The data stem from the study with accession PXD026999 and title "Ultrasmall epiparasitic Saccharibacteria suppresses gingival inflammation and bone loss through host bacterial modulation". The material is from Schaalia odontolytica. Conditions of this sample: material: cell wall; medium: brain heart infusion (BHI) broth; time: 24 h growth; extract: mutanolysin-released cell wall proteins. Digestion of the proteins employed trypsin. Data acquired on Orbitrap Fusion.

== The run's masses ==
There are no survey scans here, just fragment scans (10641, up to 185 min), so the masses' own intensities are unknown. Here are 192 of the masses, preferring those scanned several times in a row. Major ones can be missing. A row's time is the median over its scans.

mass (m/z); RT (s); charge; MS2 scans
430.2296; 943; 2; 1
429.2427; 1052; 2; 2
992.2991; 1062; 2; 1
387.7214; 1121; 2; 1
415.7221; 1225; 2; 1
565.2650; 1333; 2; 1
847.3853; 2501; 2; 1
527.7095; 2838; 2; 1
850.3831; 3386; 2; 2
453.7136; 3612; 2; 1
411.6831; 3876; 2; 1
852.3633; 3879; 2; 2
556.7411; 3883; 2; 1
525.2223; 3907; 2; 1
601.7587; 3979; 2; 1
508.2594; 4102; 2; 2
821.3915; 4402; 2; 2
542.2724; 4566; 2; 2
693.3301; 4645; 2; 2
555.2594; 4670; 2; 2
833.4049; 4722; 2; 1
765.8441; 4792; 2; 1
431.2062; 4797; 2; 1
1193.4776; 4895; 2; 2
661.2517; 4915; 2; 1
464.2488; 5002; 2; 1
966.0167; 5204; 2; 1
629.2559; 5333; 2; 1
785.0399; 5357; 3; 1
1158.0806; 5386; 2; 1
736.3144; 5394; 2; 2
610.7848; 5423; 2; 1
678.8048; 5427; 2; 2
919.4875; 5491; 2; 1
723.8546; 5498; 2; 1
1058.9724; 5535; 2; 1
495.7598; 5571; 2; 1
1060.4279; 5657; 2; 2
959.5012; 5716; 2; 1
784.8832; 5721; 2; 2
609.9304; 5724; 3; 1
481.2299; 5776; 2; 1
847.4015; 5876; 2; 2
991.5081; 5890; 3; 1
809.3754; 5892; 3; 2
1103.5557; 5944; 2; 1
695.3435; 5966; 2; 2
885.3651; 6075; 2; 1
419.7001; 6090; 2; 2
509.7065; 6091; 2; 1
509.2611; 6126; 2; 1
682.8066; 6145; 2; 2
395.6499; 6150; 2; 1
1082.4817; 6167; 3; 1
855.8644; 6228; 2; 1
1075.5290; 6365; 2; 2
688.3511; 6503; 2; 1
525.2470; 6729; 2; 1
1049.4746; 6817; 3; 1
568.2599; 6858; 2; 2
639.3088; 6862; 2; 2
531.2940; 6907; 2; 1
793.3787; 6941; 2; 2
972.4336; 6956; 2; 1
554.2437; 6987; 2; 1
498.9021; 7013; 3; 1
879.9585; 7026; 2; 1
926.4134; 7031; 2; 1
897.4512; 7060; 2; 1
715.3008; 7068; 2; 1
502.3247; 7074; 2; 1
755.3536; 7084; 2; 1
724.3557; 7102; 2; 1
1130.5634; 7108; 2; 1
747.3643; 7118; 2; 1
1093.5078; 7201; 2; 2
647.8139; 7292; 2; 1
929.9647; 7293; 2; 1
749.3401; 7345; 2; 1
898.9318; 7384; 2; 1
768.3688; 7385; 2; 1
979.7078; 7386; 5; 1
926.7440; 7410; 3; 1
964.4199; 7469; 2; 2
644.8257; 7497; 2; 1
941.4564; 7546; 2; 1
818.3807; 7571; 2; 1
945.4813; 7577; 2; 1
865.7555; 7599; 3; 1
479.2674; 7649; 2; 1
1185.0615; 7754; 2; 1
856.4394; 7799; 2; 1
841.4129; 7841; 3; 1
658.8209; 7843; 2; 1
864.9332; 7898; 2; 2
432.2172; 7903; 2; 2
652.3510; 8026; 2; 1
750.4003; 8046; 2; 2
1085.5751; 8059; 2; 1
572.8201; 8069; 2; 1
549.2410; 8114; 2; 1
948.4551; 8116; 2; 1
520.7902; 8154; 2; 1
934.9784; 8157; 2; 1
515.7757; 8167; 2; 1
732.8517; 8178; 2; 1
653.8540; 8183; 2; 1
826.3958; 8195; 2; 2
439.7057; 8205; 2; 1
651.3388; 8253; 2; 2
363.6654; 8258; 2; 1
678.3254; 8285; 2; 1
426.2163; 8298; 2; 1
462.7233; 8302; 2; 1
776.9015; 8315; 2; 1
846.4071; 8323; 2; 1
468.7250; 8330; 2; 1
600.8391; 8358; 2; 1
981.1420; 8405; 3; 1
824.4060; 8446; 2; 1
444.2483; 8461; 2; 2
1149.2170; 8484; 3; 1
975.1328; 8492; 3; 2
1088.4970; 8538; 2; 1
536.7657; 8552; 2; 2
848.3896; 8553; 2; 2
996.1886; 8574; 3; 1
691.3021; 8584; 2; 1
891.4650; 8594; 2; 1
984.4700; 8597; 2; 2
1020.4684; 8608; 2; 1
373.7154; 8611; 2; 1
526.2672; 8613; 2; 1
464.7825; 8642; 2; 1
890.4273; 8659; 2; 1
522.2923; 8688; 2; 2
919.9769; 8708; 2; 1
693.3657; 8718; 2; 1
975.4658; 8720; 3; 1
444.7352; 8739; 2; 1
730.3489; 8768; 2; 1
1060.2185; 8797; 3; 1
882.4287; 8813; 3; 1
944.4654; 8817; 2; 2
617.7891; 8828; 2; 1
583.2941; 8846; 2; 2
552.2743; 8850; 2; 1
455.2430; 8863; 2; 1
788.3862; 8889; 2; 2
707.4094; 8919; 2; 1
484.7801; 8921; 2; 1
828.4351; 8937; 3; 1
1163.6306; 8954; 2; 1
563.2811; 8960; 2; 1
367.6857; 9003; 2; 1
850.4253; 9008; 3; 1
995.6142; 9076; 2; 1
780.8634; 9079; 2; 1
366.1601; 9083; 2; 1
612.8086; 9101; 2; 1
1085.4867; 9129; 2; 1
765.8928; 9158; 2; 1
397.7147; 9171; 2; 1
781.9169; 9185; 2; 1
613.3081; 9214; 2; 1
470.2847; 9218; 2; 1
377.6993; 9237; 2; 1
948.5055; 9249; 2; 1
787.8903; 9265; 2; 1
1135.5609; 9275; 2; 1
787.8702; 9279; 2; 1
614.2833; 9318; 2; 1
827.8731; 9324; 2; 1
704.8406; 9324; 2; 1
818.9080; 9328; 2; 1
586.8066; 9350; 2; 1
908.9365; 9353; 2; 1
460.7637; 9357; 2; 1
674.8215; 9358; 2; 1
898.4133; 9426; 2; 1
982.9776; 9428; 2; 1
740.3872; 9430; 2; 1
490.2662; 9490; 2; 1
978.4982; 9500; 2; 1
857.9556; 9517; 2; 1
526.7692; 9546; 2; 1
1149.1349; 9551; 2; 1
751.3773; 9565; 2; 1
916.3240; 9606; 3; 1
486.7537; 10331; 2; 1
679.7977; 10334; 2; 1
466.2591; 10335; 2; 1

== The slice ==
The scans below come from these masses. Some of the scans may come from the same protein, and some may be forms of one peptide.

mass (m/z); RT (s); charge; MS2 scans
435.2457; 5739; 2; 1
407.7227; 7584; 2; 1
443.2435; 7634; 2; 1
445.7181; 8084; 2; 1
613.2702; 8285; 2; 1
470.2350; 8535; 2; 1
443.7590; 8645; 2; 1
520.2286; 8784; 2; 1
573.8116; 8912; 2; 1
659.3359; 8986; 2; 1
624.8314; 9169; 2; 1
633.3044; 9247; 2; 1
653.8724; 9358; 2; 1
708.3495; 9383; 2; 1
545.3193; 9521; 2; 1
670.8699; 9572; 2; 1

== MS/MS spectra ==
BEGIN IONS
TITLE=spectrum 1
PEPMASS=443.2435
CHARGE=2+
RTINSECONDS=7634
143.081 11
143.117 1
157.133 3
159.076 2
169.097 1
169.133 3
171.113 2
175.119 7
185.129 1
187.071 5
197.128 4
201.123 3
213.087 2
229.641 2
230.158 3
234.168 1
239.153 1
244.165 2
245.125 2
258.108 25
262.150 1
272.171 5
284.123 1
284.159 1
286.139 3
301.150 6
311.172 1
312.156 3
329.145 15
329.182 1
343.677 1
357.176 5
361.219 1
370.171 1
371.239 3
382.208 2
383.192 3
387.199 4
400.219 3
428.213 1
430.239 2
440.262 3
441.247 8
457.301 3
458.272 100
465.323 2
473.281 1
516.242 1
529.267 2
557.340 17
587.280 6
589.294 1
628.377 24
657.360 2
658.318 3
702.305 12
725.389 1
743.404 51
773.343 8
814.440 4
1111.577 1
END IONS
Fragment matches: 175.12 is y1 +R, 262.15 is y2 +S, 361.22 is y3 +V, 458.27 is y4 +P, 229.64 is y4^2, 557.34 is y5 +V, 628.38 is y6 +A, 743.40 is y7 +D, 814.44 is y8 +A, 143.08 is b2 +AA, 258.11 is b3 +D, 329.15 is b4 +A, 428.21 is b5 +V, 245.13 is y2-17, 440.26 is y4-18, 441.25 is y4-17, 725.39 is y7-18, 301.15 is a4, 400.22 is a5, 143.12 is int(AV-28), 159.08 is int(AD-28), 169.13 is int(VP-28), 171.11 is int(AV), 187.07 is int(AD), 197.13 is int(VP), 284.16 is int(PVS), 286.14 is int(DAV), 357.18 is int(ADAV), 383.19 is int(DAVP)
Putative peptide: AADAVPVSR (0.99)

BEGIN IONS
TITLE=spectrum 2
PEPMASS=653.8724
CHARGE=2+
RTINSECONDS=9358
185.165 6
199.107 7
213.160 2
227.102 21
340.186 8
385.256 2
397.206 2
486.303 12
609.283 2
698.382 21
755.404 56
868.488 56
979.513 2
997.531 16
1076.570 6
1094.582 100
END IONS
Fragment matches: 385.26 is y3 +PLR, 486.30 is y4 +T, 698.38 is y6 +PD, 755.40 is y7 +G, 868.49 is y8 +I, 997.53 is y9 +E, 1094.58 is y10 +P, 213.16 is b2 +LV, 979.51 is y9-18, 1076.57 is y10-18, 185.17 is a2, 199.11 is int(TP), 227.10 is int(PE), 340.19 is int(PEI), 397.21 is int(PEIG), 609.28 is int(PEIGPD)
Putative peptide: LVPEIGPDTPLR (0.99)

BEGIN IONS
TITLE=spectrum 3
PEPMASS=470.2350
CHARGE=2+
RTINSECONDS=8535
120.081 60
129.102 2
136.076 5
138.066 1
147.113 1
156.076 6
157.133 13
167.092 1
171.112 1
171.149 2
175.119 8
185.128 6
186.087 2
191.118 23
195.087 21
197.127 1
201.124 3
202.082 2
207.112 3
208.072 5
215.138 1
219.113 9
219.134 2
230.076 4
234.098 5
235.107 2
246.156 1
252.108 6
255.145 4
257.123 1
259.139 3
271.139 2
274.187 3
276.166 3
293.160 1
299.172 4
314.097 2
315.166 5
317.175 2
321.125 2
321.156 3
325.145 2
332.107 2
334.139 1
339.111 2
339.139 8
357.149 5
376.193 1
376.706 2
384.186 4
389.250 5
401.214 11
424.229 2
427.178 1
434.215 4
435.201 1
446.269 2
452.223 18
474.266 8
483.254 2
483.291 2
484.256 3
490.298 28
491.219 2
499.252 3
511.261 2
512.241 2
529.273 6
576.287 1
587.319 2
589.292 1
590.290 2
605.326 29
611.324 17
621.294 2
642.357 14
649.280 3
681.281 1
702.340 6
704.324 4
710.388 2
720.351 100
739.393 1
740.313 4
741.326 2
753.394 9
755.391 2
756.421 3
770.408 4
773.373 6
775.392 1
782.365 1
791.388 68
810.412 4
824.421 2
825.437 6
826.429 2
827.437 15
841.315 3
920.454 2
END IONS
Fragment matches: 175.12 is y1 +R, 276.17 is y2 +T, 389.25 is y3 +I, 490.30 is y4 +T, 605.33 is y5 +D, 720.35 is y6 +D, 791.39 is y7 +A, 219.11 is b2 +FA, 334.14 is b3 +D, 259.14 is y2-17, 587.32 is y5-18, 702.34 is y6-18, 773.37 is y7-18, 191.12 is a2, 197.13 is int(TI-18), 215.14 is int(TI), 314.10 is int(DDT-18), 332.11 is int(DDT), 120.08 is immonium F
Putative peptide: FADDTITR via the M+1 peak (0.99)

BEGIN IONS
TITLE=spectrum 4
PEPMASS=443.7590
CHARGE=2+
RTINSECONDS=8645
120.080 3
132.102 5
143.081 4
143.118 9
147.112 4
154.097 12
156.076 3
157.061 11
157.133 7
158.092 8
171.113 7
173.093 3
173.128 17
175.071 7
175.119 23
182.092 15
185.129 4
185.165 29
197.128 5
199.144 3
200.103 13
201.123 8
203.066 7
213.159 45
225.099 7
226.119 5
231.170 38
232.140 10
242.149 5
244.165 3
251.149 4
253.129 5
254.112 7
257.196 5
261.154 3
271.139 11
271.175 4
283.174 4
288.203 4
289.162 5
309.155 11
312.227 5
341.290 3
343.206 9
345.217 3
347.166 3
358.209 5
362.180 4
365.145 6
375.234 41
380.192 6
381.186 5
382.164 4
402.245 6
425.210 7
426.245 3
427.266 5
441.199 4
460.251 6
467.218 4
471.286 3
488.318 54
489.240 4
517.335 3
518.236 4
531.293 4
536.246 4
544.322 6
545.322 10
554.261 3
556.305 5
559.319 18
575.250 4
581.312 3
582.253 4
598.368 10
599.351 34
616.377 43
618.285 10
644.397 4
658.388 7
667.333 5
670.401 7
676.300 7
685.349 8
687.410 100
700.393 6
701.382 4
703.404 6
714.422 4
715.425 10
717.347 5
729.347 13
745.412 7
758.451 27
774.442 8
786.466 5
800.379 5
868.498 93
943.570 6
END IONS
Fragment matches: 175.12 is y1 +R, 288.20 is y2 +L, 375.23 is y3 +S, 488.32 is y4 +I, 616.38 is y5 +Q, 687.41 is y6 +A, 758.45 is y7 +A, 200.10 is b2 +QA, 271.14 is b3 +A, 158.09 is y1-17, 271.18 is y2-17, 358.21 is y3-17, 598.37 is y5-18, 599.35 is y5-17, 182.09 is b2-18, 253.13 is b3-18, 254.11 is b3-17, 381.19 is b4-18
Putative peptide: QAAQISLR (0.99)

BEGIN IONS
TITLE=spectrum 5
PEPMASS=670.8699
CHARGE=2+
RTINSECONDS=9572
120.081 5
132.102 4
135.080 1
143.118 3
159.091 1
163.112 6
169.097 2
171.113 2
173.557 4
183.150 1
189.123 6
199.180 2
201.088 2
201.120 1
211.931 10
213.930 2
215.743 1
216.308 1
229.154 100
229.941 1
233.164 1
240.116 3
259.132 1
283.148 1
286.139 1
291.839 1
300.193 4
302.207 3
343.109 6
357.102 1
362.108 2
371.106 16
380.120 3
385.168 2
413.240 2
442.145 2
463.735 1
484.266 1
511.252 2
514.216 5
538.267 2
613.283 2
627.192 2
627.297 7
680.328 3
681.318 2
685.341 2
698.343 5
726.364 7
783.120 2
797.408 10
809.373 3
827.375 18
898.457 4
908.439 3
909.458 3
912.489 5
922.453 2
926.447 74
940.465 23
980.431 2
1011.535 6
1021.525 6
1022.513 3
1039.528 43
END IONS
Fragment matches: 132.10 is y1 +L, 189.12 is y2 +G, 302.21 is y3 +I, 613.28 is b6, 726.36 is b7 +L, 797.41 is b8 +A, 926.45 is b9 +E, 1039.53 is b10 +L, 171.11 is y2-18, 908.44 is b9-18, 1021.53 is b10-18, 898.46 is a9, 1011.54 is a10, 413.24 is int(ELIG), 514.22 is int(PGTEE), 627.30 is int(PGTEEL)
Putative peptide: VPGTEELAELIGL (0.99)

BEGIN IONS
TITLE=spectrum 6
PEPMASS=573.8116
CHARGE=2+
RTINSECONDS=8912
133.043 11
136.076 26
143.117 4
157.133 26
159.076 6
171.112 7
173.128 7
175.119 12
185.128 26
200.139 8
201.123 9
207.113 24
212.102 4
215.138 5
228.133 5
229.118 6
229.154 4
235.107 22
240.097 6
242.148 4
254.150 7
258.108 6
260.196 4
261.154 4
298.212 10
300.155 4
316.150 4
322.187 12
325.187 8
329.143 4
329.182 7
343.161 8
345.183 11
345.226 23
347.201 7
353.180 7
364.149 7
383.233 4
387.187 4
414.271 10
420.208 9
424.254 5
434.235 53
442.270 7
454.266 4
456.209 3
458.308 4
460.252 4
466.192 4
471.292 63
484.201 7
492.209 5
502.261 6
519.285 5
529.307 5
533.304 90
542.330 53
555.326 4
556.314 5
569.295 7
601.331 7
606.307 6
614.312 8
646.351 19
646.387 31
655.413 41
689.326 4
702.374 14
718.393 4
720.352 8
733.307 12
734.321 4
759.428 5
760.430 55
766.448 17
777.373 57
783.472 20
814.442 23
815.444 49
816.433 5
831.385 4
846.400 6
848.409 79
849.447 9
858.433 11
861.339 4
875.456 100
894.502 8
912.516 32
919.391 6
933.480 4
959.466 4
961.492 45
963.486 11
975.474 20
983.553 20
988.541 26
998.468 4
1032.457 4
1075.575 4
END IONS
Fragment matches: 175.12 is y1 +R, 347.20 is y3 +AT, 434.24 is y4 +S, 533.30 is y5 +V, 646.39 is y6 +L, 760.43 is y7 +N, 875.46 is y8 +D, 988.54 is y9 +L, 1075.58 is y10 +S, 159.08 is b2 +AS, 387.19 is b4 +LD, 614.31 is b6 +NL, 858.43 is y8-17, 254.15 is b3-18, 484.20 is b5-17, 316.15 is int(SLD), 343.16 is int(LDN)
Putative peptide: ASLDNLVSATR (0.99)

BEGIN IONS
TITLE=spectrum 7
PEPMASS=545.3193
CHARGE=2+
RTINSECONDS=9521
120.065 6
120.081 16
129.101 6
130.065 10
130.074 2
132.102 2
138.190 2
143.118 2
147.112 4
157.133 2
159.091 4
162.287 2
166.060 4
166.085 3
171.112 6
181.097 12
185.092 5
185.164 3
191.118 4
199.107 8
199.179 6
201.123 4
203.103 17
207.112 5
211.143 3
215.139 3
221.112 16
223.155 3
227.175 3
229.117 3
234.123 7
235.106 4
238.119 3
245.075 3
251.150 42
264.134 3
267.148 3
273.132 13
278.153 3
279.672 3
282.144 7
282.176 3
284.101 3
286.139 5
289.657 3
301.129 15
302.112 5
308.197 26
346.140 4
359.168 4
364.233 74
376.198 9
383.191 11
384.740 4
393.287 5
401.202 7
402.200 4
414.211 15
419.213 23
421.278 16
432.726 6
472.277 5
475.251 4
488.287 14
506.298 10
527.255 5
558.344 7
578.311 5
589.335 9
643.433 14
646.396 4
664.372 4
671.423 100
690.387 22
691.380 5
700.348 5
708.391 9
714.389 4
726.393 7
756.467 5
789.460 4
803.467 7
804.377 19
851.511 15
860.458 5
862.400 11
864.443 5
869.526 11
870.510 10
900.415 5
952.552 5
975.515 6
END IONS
Fragment matches: 120.07 is y1 +T, 221.11 is y2 +T, 419.21 is y4 +PT, 726.39 is y7 +PPL, 251.15 is b2 +LH, 364.23 is b3 +L, 558.34 is b5 +PP, 279.67 is b5^2, 671.42 is b6 +L, 384.74 is b7^2 +P, 869.53 is b8 +T, 203.10 is y2-18, 401.20 is y4-18, 708.39 is y7-18, 851.51 is b8-18, 952.55 is b9-18, 223.16 is a2, 171.11 is int(PT-28), 181.10 is int(PT-18), 199.11 is int(PT), 211.14 is int(LP), 308.20 is int(LPP), 421.28 is int(LPPL), 506.30 is int(PPLPT)
Putative peptide: LHLPPLPTTT (0.99)

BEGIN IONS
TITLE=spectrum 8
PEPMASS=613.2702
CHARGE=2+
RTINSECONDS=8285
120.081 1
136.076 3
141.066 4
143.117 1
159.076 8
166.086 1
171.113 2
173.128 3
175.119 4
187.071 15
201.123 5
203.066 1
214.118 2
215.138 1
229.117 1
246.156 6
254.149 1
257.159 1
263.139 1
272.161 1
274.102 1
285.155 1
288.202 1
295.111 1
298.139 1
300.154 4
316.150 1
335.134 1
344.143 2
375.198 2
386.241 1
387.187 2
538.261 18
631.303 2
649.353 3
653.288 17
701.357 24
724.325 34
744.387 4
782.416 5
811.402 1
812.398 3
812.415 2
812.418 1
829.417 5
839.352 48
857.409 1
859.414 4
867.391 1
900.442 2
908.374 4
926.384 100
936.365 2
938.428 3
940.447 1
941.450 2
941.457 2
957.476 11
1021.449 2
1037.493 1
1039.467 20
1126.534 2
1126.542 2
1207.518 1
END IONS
Fragment matches: 175.12 is y1 +R, 246.16 is y2 +A, 375.20 is y3 +E, 538.26 is y4 +Y, 653.29 is y5 +D, 724.33 is y6 +A, 839.35 is y7 +D, 926.38 is y8 +S, 1039.47 is y9 +L, 187.07 is b2 +GE, 300.15 is b3 +L, 387.19 is b4 +S, 908.37 is y8-18, 1021.45 is y9-18, 159.08 is a2, 272.16 is a3, 173.13 is int(LS-28), 201.12 is int(LS), 203.07 is int(SD), 274.10 is int(SDA), 298.14 is int(LSD-18), 316.15 is int(LSD), 136.08 is immonium Y
Putative peptide: GELSDADYEAR (0.99)

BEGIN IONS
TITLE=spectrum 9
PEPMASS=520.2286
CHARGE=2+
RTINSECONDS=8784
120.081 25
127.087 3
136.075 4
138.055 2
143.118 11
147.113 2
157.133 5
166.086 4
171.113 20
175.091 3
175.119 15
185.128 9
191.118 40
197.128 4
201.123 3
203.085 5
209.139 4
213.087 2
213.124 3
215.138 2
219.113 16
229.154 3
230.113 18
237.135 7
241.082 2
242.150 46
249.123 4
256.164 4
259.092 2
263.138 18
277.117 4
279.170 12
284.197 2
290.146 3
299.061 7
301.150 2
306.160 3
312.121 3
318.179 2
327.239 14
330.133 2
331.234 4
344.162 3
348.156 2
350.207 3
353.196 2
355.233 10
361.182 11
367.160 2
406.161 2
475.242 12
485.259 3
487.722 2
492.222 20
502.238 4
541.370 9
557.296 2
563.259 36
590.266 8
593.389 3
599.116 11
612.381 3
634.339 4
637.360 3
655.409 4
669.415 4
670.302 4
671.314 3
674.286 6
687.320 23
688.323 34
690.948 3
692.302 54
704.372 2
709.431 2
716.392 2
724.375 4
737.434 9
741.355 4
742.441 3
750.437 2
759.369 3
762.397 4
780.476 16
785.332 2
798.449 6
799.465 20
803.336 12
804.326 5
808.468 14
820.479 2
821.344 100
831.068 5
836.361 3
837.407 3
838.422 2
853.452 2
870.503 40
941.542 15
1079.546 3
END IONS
Fragment matches: 175.12 is y1 +R, 290.15 is y2 +D, 361.18 is y3 +A, 492.22 is y4 +M, 563.26 is y5 +A, 692.30 is y6 +E, 821.34 is y7 +E, 219.11 is b2 +AF, 348.16 is b3 +E, 674.29 is y6-18, 803.34 is y7-18, 191.12 is a2, 406.16 is int(FEE), 120.08 is immonium F
Putative peptide: AFEEAMADR (0.99)

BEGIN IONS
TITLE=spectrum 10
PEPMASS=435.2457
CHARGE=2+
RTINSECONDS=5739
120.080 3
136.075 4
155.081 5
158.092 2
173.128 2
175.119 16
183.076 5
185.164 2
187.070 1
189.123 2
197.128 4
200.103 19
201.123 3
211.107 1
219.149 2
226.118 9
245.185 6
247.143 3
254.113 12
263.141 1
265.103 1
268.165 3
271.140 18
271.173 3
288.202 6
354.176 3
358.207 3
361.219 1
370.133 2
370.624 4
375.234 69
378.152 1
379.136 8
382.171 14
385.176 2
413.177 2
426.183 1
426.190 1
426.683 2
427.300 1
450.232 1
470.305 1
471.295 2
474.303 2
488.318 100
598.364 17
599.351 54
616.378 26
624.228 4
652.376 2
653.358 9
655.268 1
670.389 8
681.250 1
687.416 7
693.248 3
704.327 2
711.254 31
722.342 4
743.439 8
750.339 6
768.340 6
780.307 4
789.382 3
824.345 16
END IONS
Against scan 4, the neutral mass is about 17.03 Da lighter. The peaks in common include scan 4's y1, y2, y3, y4, y5 and y6. Shifted by that mass: scan 4's b2 to 183.08, b3 to 254.11.
Fragment matches: 175.12 is y1 +R, 288.20 is y2 +L, 375.23 is y3 +S, 488.32 is y4 +I, 616.38 is y5 +Q, 687.42 is y6 +A, 183.08 is b2 +[-17.0265]-QA, 254.11 is b3 +A, 382.17 is b4 +Q, 158.09 is y1-17, 271.17 is y2-17, 358.21 is y3-17, 470.31 is y4-18, 471.30 is y4-17, 598.36 is y5-18, 599.35 is y5-17, 670.39 is y6-17, 155.08 is a2, 226.12 is a3, 354.18 is a4, 173.13 is int(IS-28), 200.10 is int(AQ), 201.12 is int(IS), 271.14 is int(AAQ)
Putative peptide: [-17.0265]-QAAQISLR (0.99)

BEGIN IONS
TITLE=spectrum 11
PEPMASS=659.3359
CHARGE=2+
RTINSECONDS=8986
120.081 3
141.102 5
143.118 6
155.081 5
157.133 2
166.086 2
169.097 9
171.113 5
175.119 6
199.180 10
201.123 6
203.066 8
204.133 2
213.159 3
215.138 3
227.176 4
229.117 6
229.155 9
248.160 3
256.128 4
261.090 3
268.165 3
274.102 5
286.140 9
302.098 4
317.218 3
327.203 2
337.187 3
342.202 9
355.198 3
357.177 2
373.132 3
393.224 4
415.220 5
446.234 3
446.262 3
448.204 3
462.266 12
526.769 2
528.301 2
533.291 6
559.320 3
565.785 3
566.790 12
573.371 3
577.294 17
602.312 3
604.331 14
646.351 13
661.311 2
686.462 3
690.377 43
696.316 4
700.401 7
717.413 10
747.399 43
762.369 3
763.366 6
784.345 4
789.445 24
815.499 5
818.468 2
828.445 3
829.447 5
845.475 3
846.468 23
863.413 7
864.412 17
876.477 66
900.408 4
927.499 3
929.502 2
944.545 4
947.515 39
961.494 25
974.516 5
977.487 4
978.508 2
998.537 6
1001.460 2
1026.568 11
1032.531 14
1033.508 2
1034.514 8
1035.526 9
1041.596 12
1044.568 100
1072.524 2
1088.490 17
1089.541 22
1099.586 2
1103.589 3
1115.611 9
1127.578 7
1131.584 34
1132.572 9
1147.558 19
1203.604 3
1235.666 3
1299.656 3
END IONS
Fragment matches: 175.12 is y1 +R, 446.23 is y4 +EAA, 559.32 is y5 +I, 646.35 is y6 +S, 747.40 is y7 +T, 846.47 is y8 +V, 961.49 is y9 +D, 1032.53 is y10 +A, 1147.56 is y11 +D, 171.11 is b2 +GL, 286.14 is b3 +D, 357.18 is b4 +A, 1072.52 is b11, 829.45 is y8-17, 415.22 is y8-17^2, 143.12 is a2, 302.10 is int(DAD)
Putative peptide: GLDADVTSIEAAR (0.99)

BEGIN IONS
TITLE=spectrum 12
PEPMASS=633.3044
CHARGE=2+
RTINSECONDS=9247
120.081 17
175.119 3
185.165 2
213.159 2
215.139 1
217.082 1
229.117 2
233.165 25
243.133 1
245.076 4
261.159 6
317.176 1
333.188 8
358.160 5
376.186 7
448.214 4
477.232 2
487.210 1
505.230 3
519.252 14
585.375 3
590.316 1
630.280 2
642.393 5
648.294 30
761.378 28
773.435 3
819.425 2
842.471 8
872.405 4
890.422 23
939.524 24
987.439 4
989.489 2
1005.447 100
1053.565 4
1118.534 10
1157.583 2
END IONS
Fragment matches: 175.12 is y1 +R, 333.19 is y3 +SA, 448.21 is y4 +D, 519.25 is y5 +A, 648.29 is y6 +E, 761.38 is y7 +L, 890.42 is y8 +E, 1005.45 is y9 +D, 1118.53 is y10 +L, 261.16 is b2 +FL, 376.19 is b3 +D, 505.23 is b4 +E, 630.28 is y6-18, 872.41 is y8-18, 987.44 is y9-18, 233.17 is a2, 477.23 is a4, 215.14 is int(EL-28), 217.08 is int(DE-28), 229.12 is int(LD), 243.13 is int(EL), 245.08 is int(DE), 358.16 is int(LDE), 120.08 is immonium F
Putative peptide: FLDELEADSAR (0.99)

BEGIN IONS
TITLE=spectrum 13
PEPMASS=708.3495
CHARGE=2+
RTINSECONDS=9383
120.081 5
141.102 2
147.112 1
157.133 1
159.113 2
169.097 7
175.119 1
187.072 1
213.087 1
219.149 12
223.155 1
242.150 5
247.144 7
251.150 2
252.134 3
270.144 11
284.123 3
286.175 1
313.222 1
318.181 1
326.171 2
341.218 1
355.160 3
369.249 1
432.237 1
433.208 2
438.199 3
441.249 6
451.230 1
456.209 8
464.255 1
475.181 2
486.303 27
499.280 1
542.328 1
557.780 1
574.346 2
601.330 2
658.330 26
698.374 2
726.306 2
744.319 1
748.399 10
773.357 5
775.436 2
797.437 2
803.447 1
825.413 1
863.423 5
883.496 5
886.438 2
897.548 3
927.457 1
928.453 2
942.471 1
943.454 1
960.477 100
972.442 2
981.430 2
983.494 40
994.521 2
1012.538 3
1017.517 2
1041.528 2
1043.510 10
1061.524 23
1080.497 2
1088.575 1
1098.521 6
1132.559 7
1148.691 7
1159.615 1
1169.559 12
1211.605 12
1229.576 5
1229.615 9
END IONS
Fragment matches: 175.12 is y1 +R, 486.30 is y4 +PLT, 601.33 is y5 +D, 748.40 is y6 +F, 863.42 is y7 +D, 960.48 is y8 +P, 1061.52 is y9 +T, 1132.56 is y10 +A, 1229.62 is y11 +P, 187.07 is b2 +AD, 284.12 is b3 +P, 355.16 is b4 +A, 456.21 is b5 +T, 942.47 is y8-18, 943.45 is y8-17, 1043.51 is y9-18, 557.78 is y10-18^2, 1211.61 is y11-18, 438.20 is b5-18, 141.10 is int(PA-28), 169.10 is int(PA), 213.09 is int(DP), 252.13 is int(PAT-18), 270.14 is int(PAT), 326.17 is int(DPL), 475.18 is int(PDFD), 120.08 is immonium F
Putative peptide: ADPATPDFDPLTR (0.90)

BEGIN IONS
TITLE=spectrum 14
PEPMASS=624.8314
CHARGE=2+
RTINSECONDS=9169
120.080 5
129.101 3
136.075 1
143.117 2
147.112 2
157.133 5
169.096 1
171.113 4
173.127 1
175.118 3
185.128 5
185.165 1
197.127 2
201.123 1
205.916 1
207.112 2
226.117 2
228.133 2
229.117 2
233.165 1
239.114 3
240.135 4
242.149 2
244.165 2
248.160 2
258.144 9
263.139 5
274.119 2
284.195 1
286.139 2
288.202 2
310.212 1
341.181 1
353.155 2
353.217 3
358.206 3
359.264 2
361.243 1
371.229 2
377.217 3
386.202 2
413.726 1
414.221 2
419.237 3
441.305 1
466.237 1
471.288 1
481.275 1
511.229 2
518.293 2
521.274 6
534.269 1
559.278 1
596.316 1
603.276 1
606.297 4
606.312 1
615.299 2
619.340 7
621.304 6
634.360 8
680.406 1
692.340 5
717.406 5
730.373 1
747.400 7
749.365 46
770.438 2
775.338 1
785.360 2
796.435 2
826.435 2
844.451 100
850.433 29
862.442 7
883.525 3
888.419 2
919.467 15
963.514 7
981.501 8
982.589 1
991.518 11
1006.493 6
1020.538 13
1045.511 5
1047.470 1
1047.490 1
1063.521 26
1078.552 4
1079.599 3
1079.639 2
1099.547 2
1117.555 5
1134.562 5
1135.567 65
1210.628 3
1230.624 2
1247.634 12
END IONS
Fragment matches: 175.12 is y1 +R, 288.20 is y2 +I, 518.29 is y4 +TE, 619.34 is y5 +T, 747.40 is y6 +Q, 844.45 is y7 +P, 991.52 is y8 +F, 1078.55 is y9 +S, 1135.57 is y10 +G, 171.11 is b2 +IG, 258.14 is b3 +S, 730.37 is y6-17, 826.44 is y7-18, 413.73 is y7-18^2, 1117.56 is y10-18, 240.14 is b3-18, 143.12 is a2, 226.12 is int(PQ), 120.08 is immonium F
Putative peptide: IGSFPQTTEIR (0.99)

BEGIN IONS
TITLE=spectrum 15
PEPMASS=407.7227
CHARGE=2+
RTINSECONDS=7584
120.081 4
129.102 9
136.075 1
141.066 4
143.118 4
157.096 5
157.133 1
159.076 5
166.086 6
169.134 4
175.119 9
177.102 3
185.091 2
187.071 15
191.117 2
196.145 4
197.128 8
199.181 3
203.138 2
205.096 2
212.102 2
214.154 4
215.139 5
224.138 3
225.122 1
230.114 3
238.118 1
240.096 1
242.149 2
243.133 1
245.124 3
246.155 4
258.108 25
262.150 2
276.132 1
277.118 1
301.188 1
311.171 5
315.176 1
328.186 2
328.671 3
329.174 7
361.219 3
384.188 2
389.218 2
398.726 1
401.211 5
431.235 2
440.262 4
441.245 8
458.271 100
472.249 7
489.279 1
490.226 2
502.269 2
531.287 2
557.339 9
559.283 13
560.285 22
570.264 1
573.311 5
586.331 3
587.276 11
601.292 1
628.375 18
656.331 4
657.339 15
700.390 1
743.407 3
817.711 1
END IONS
Relative to scan 1, the neutral mass is about 71.04 Da lighter. Shared peaks include scan 1's y1, y2, y3, y4, y5, y6 and y7. Moved by the same mass: scan 1's b3 to 187.07 (b2 here), b4 to 258.11 (b3 here).
Fragment matches: 175.12 is y1 +R, 262.15 is y2 +S, 361.22 is y3 +V, 458.27 is y4 +P, 557.34 is y5 +V, 628.38 is y6 +A, 743.41 is y7 +D, 187.07 is b2 +AD, 258.11 is b3 +A, 245.12 is y2-17, 440.26 is y4-18, 441.25 is y4-17, 240.10 is b3-18, 159.08 is a2, 230.11 is a3, 169.13 is int(VP-28), 197.13 is int(VP)
Putative peptide: ADAVPVSR (0.99)

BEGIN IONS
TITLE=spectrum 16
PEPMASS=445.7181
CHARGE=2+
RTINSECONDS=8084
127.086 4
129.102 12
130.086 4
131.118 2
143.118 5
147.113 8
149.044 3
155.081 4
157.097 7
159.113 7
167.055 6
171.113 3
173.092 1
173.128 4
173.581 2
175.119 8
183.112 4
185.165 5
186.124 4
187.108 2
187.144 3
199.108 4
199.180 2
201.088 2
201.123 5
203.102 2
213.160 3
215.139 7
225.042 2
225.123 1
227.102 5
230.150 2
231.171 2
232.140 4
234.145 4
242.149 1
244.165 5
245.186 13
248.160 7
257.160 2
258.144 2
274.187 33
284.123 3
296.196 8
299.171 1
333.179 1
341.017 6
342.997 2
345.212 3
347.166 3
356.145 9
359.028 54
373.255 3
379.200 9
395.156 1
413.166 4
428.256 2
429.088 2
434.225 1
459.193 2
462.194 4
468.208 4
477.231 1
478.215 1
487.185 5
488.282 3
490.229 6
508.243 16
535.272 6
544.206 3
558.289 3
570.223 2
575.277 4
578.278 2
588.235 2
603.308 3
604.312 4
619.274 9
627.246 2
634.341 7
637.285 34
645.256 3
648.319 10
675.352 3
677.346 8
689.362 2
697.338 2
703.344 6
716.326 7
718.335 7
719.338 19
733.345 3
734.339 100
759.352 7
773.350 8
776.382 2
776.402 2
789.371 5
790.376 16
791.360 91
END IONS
Fragment matches: 147.11 is y1 +K, 248.16 is y2 +T, 379.20 is y3 +M, 508.24 is y4 +E, 637.29 is y5 +E, 734.34 is y6 +P, 791.36 is y7 +G, 157.10 is b2 +VG, 130.09 is y1-17, 230.15 is y2-18, 490.23 is y4-18, 619.27 is y5-18, 716.33 is y6-18, 773.35 is y7-18, 129.10 is a2, 127.09 is int(GP-28), 155.08 is int(GP), 199.11 is int(PE-28), 227.10 is int(PE), 284.12 is int(GPE), 356.15 is int(PEE), 413.17 is int(GPEE), 487.19 is int(PEEM), 588.24 is int(PEEMT)
Putative peptide: VGPEEMTK (0.99)

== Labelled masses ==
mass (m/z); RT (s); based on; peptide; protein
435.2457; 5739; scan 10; [-17.0265]-QAAQISLR; atpF
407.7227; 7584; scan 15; ADAVPVSR; 5-methyltetrahydropteroyltriglutamate--homocysteine S-methyltransferase (A0A0V8RSW6)
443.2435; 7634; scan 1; AADAVPVSR; 5-methyltetrahydropteroyltriglutamate--homocysteine S-methyltransferase (A0A0V8RSW6)
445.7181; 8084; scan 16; VGPEEMTK; 5-methyltetrahydropteroyltriglutamate--homocysteine S-methyltransferase (A0A0V8RSW6)
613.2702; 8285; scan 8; GELSDADYEAR; 5-methyltetrahydropteroyltriglutamate--homocysteine S-methyltransferase (A0A0V8RSW6)
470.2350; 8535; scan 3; FADDTITR via the M+1 peak; 5-methyltetrahydropteroyltriglutamate--homocysteine S-methyltransferase (A0A0V8RSW6)
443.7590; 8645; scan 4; QAAQISLR; atpF
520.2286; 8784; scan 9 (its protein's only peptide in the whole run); AFEEAMADR; Glycogen synthase (A0A0V8RR72) (rests on one peptide)
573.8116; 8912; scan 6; ASLDNLVSATR; 5-methyltetrahydropteroyltriglutamate--homocysteine S-methyltransferase (A0A0V8RSW6)
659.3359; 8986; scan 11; GLDADVTSIEAAR; 5-methyltetrahydropteroyltriglutamate--homocysteine S-methyltransferase (A0A0V8RSW6)
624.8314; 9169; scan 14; IGSFPQTTEIR; 5-methyltetrahydropteroyltriglutamate--homocysteine S-methyltransferase (A0A0V8RSW6)
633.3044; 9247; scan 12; FLDELEADSAR; atpF
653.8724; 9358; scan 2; LVPEIGPDTPLR; 5-methyltetrahydropteroyltriglutamate--homocysteine S-methyltransferase (A0A0V8RSW6)
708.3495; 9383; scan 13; ADPATPDFDPLTR; 5-methyltetrahydropteroyltriglutamate--homocysteine S-methyltransferase (A0A0V8RSW6)
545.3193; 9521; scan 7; LHLPPLPTTT; 5-methyltetrahydropteroyltriglutamate--homocysteine S-methyltransferase (A0A0V8RSW6)
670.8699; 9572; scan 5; VPGTEELAELIGL; 5-methyltetrahydropteroyltriglutamate--homocysteine S-methyltransferase (A0A0V8RSW6)

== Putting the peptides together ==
- Scans 1, 2, 3, 5, 6, 7, 8, 11, 13, 14, 15 and 16: 12 peptides of 5-methyltetrahydropteroyltriglutamate--homocysteine S-methyltransferase (APY09_06845, A0A0V8RSW6). These scans cover residues 112-119, 128-147, 175-187, 436-456, 465-475, 671-683, 713-734 and 753-763 of its 773 residues.
- Scans 4, 10 and 12: 2 peptides of ATP synthase subunit b (atpF, A0A2I1I0T5). These scans cover residues 132-139 and 171-181 of its 186 residues.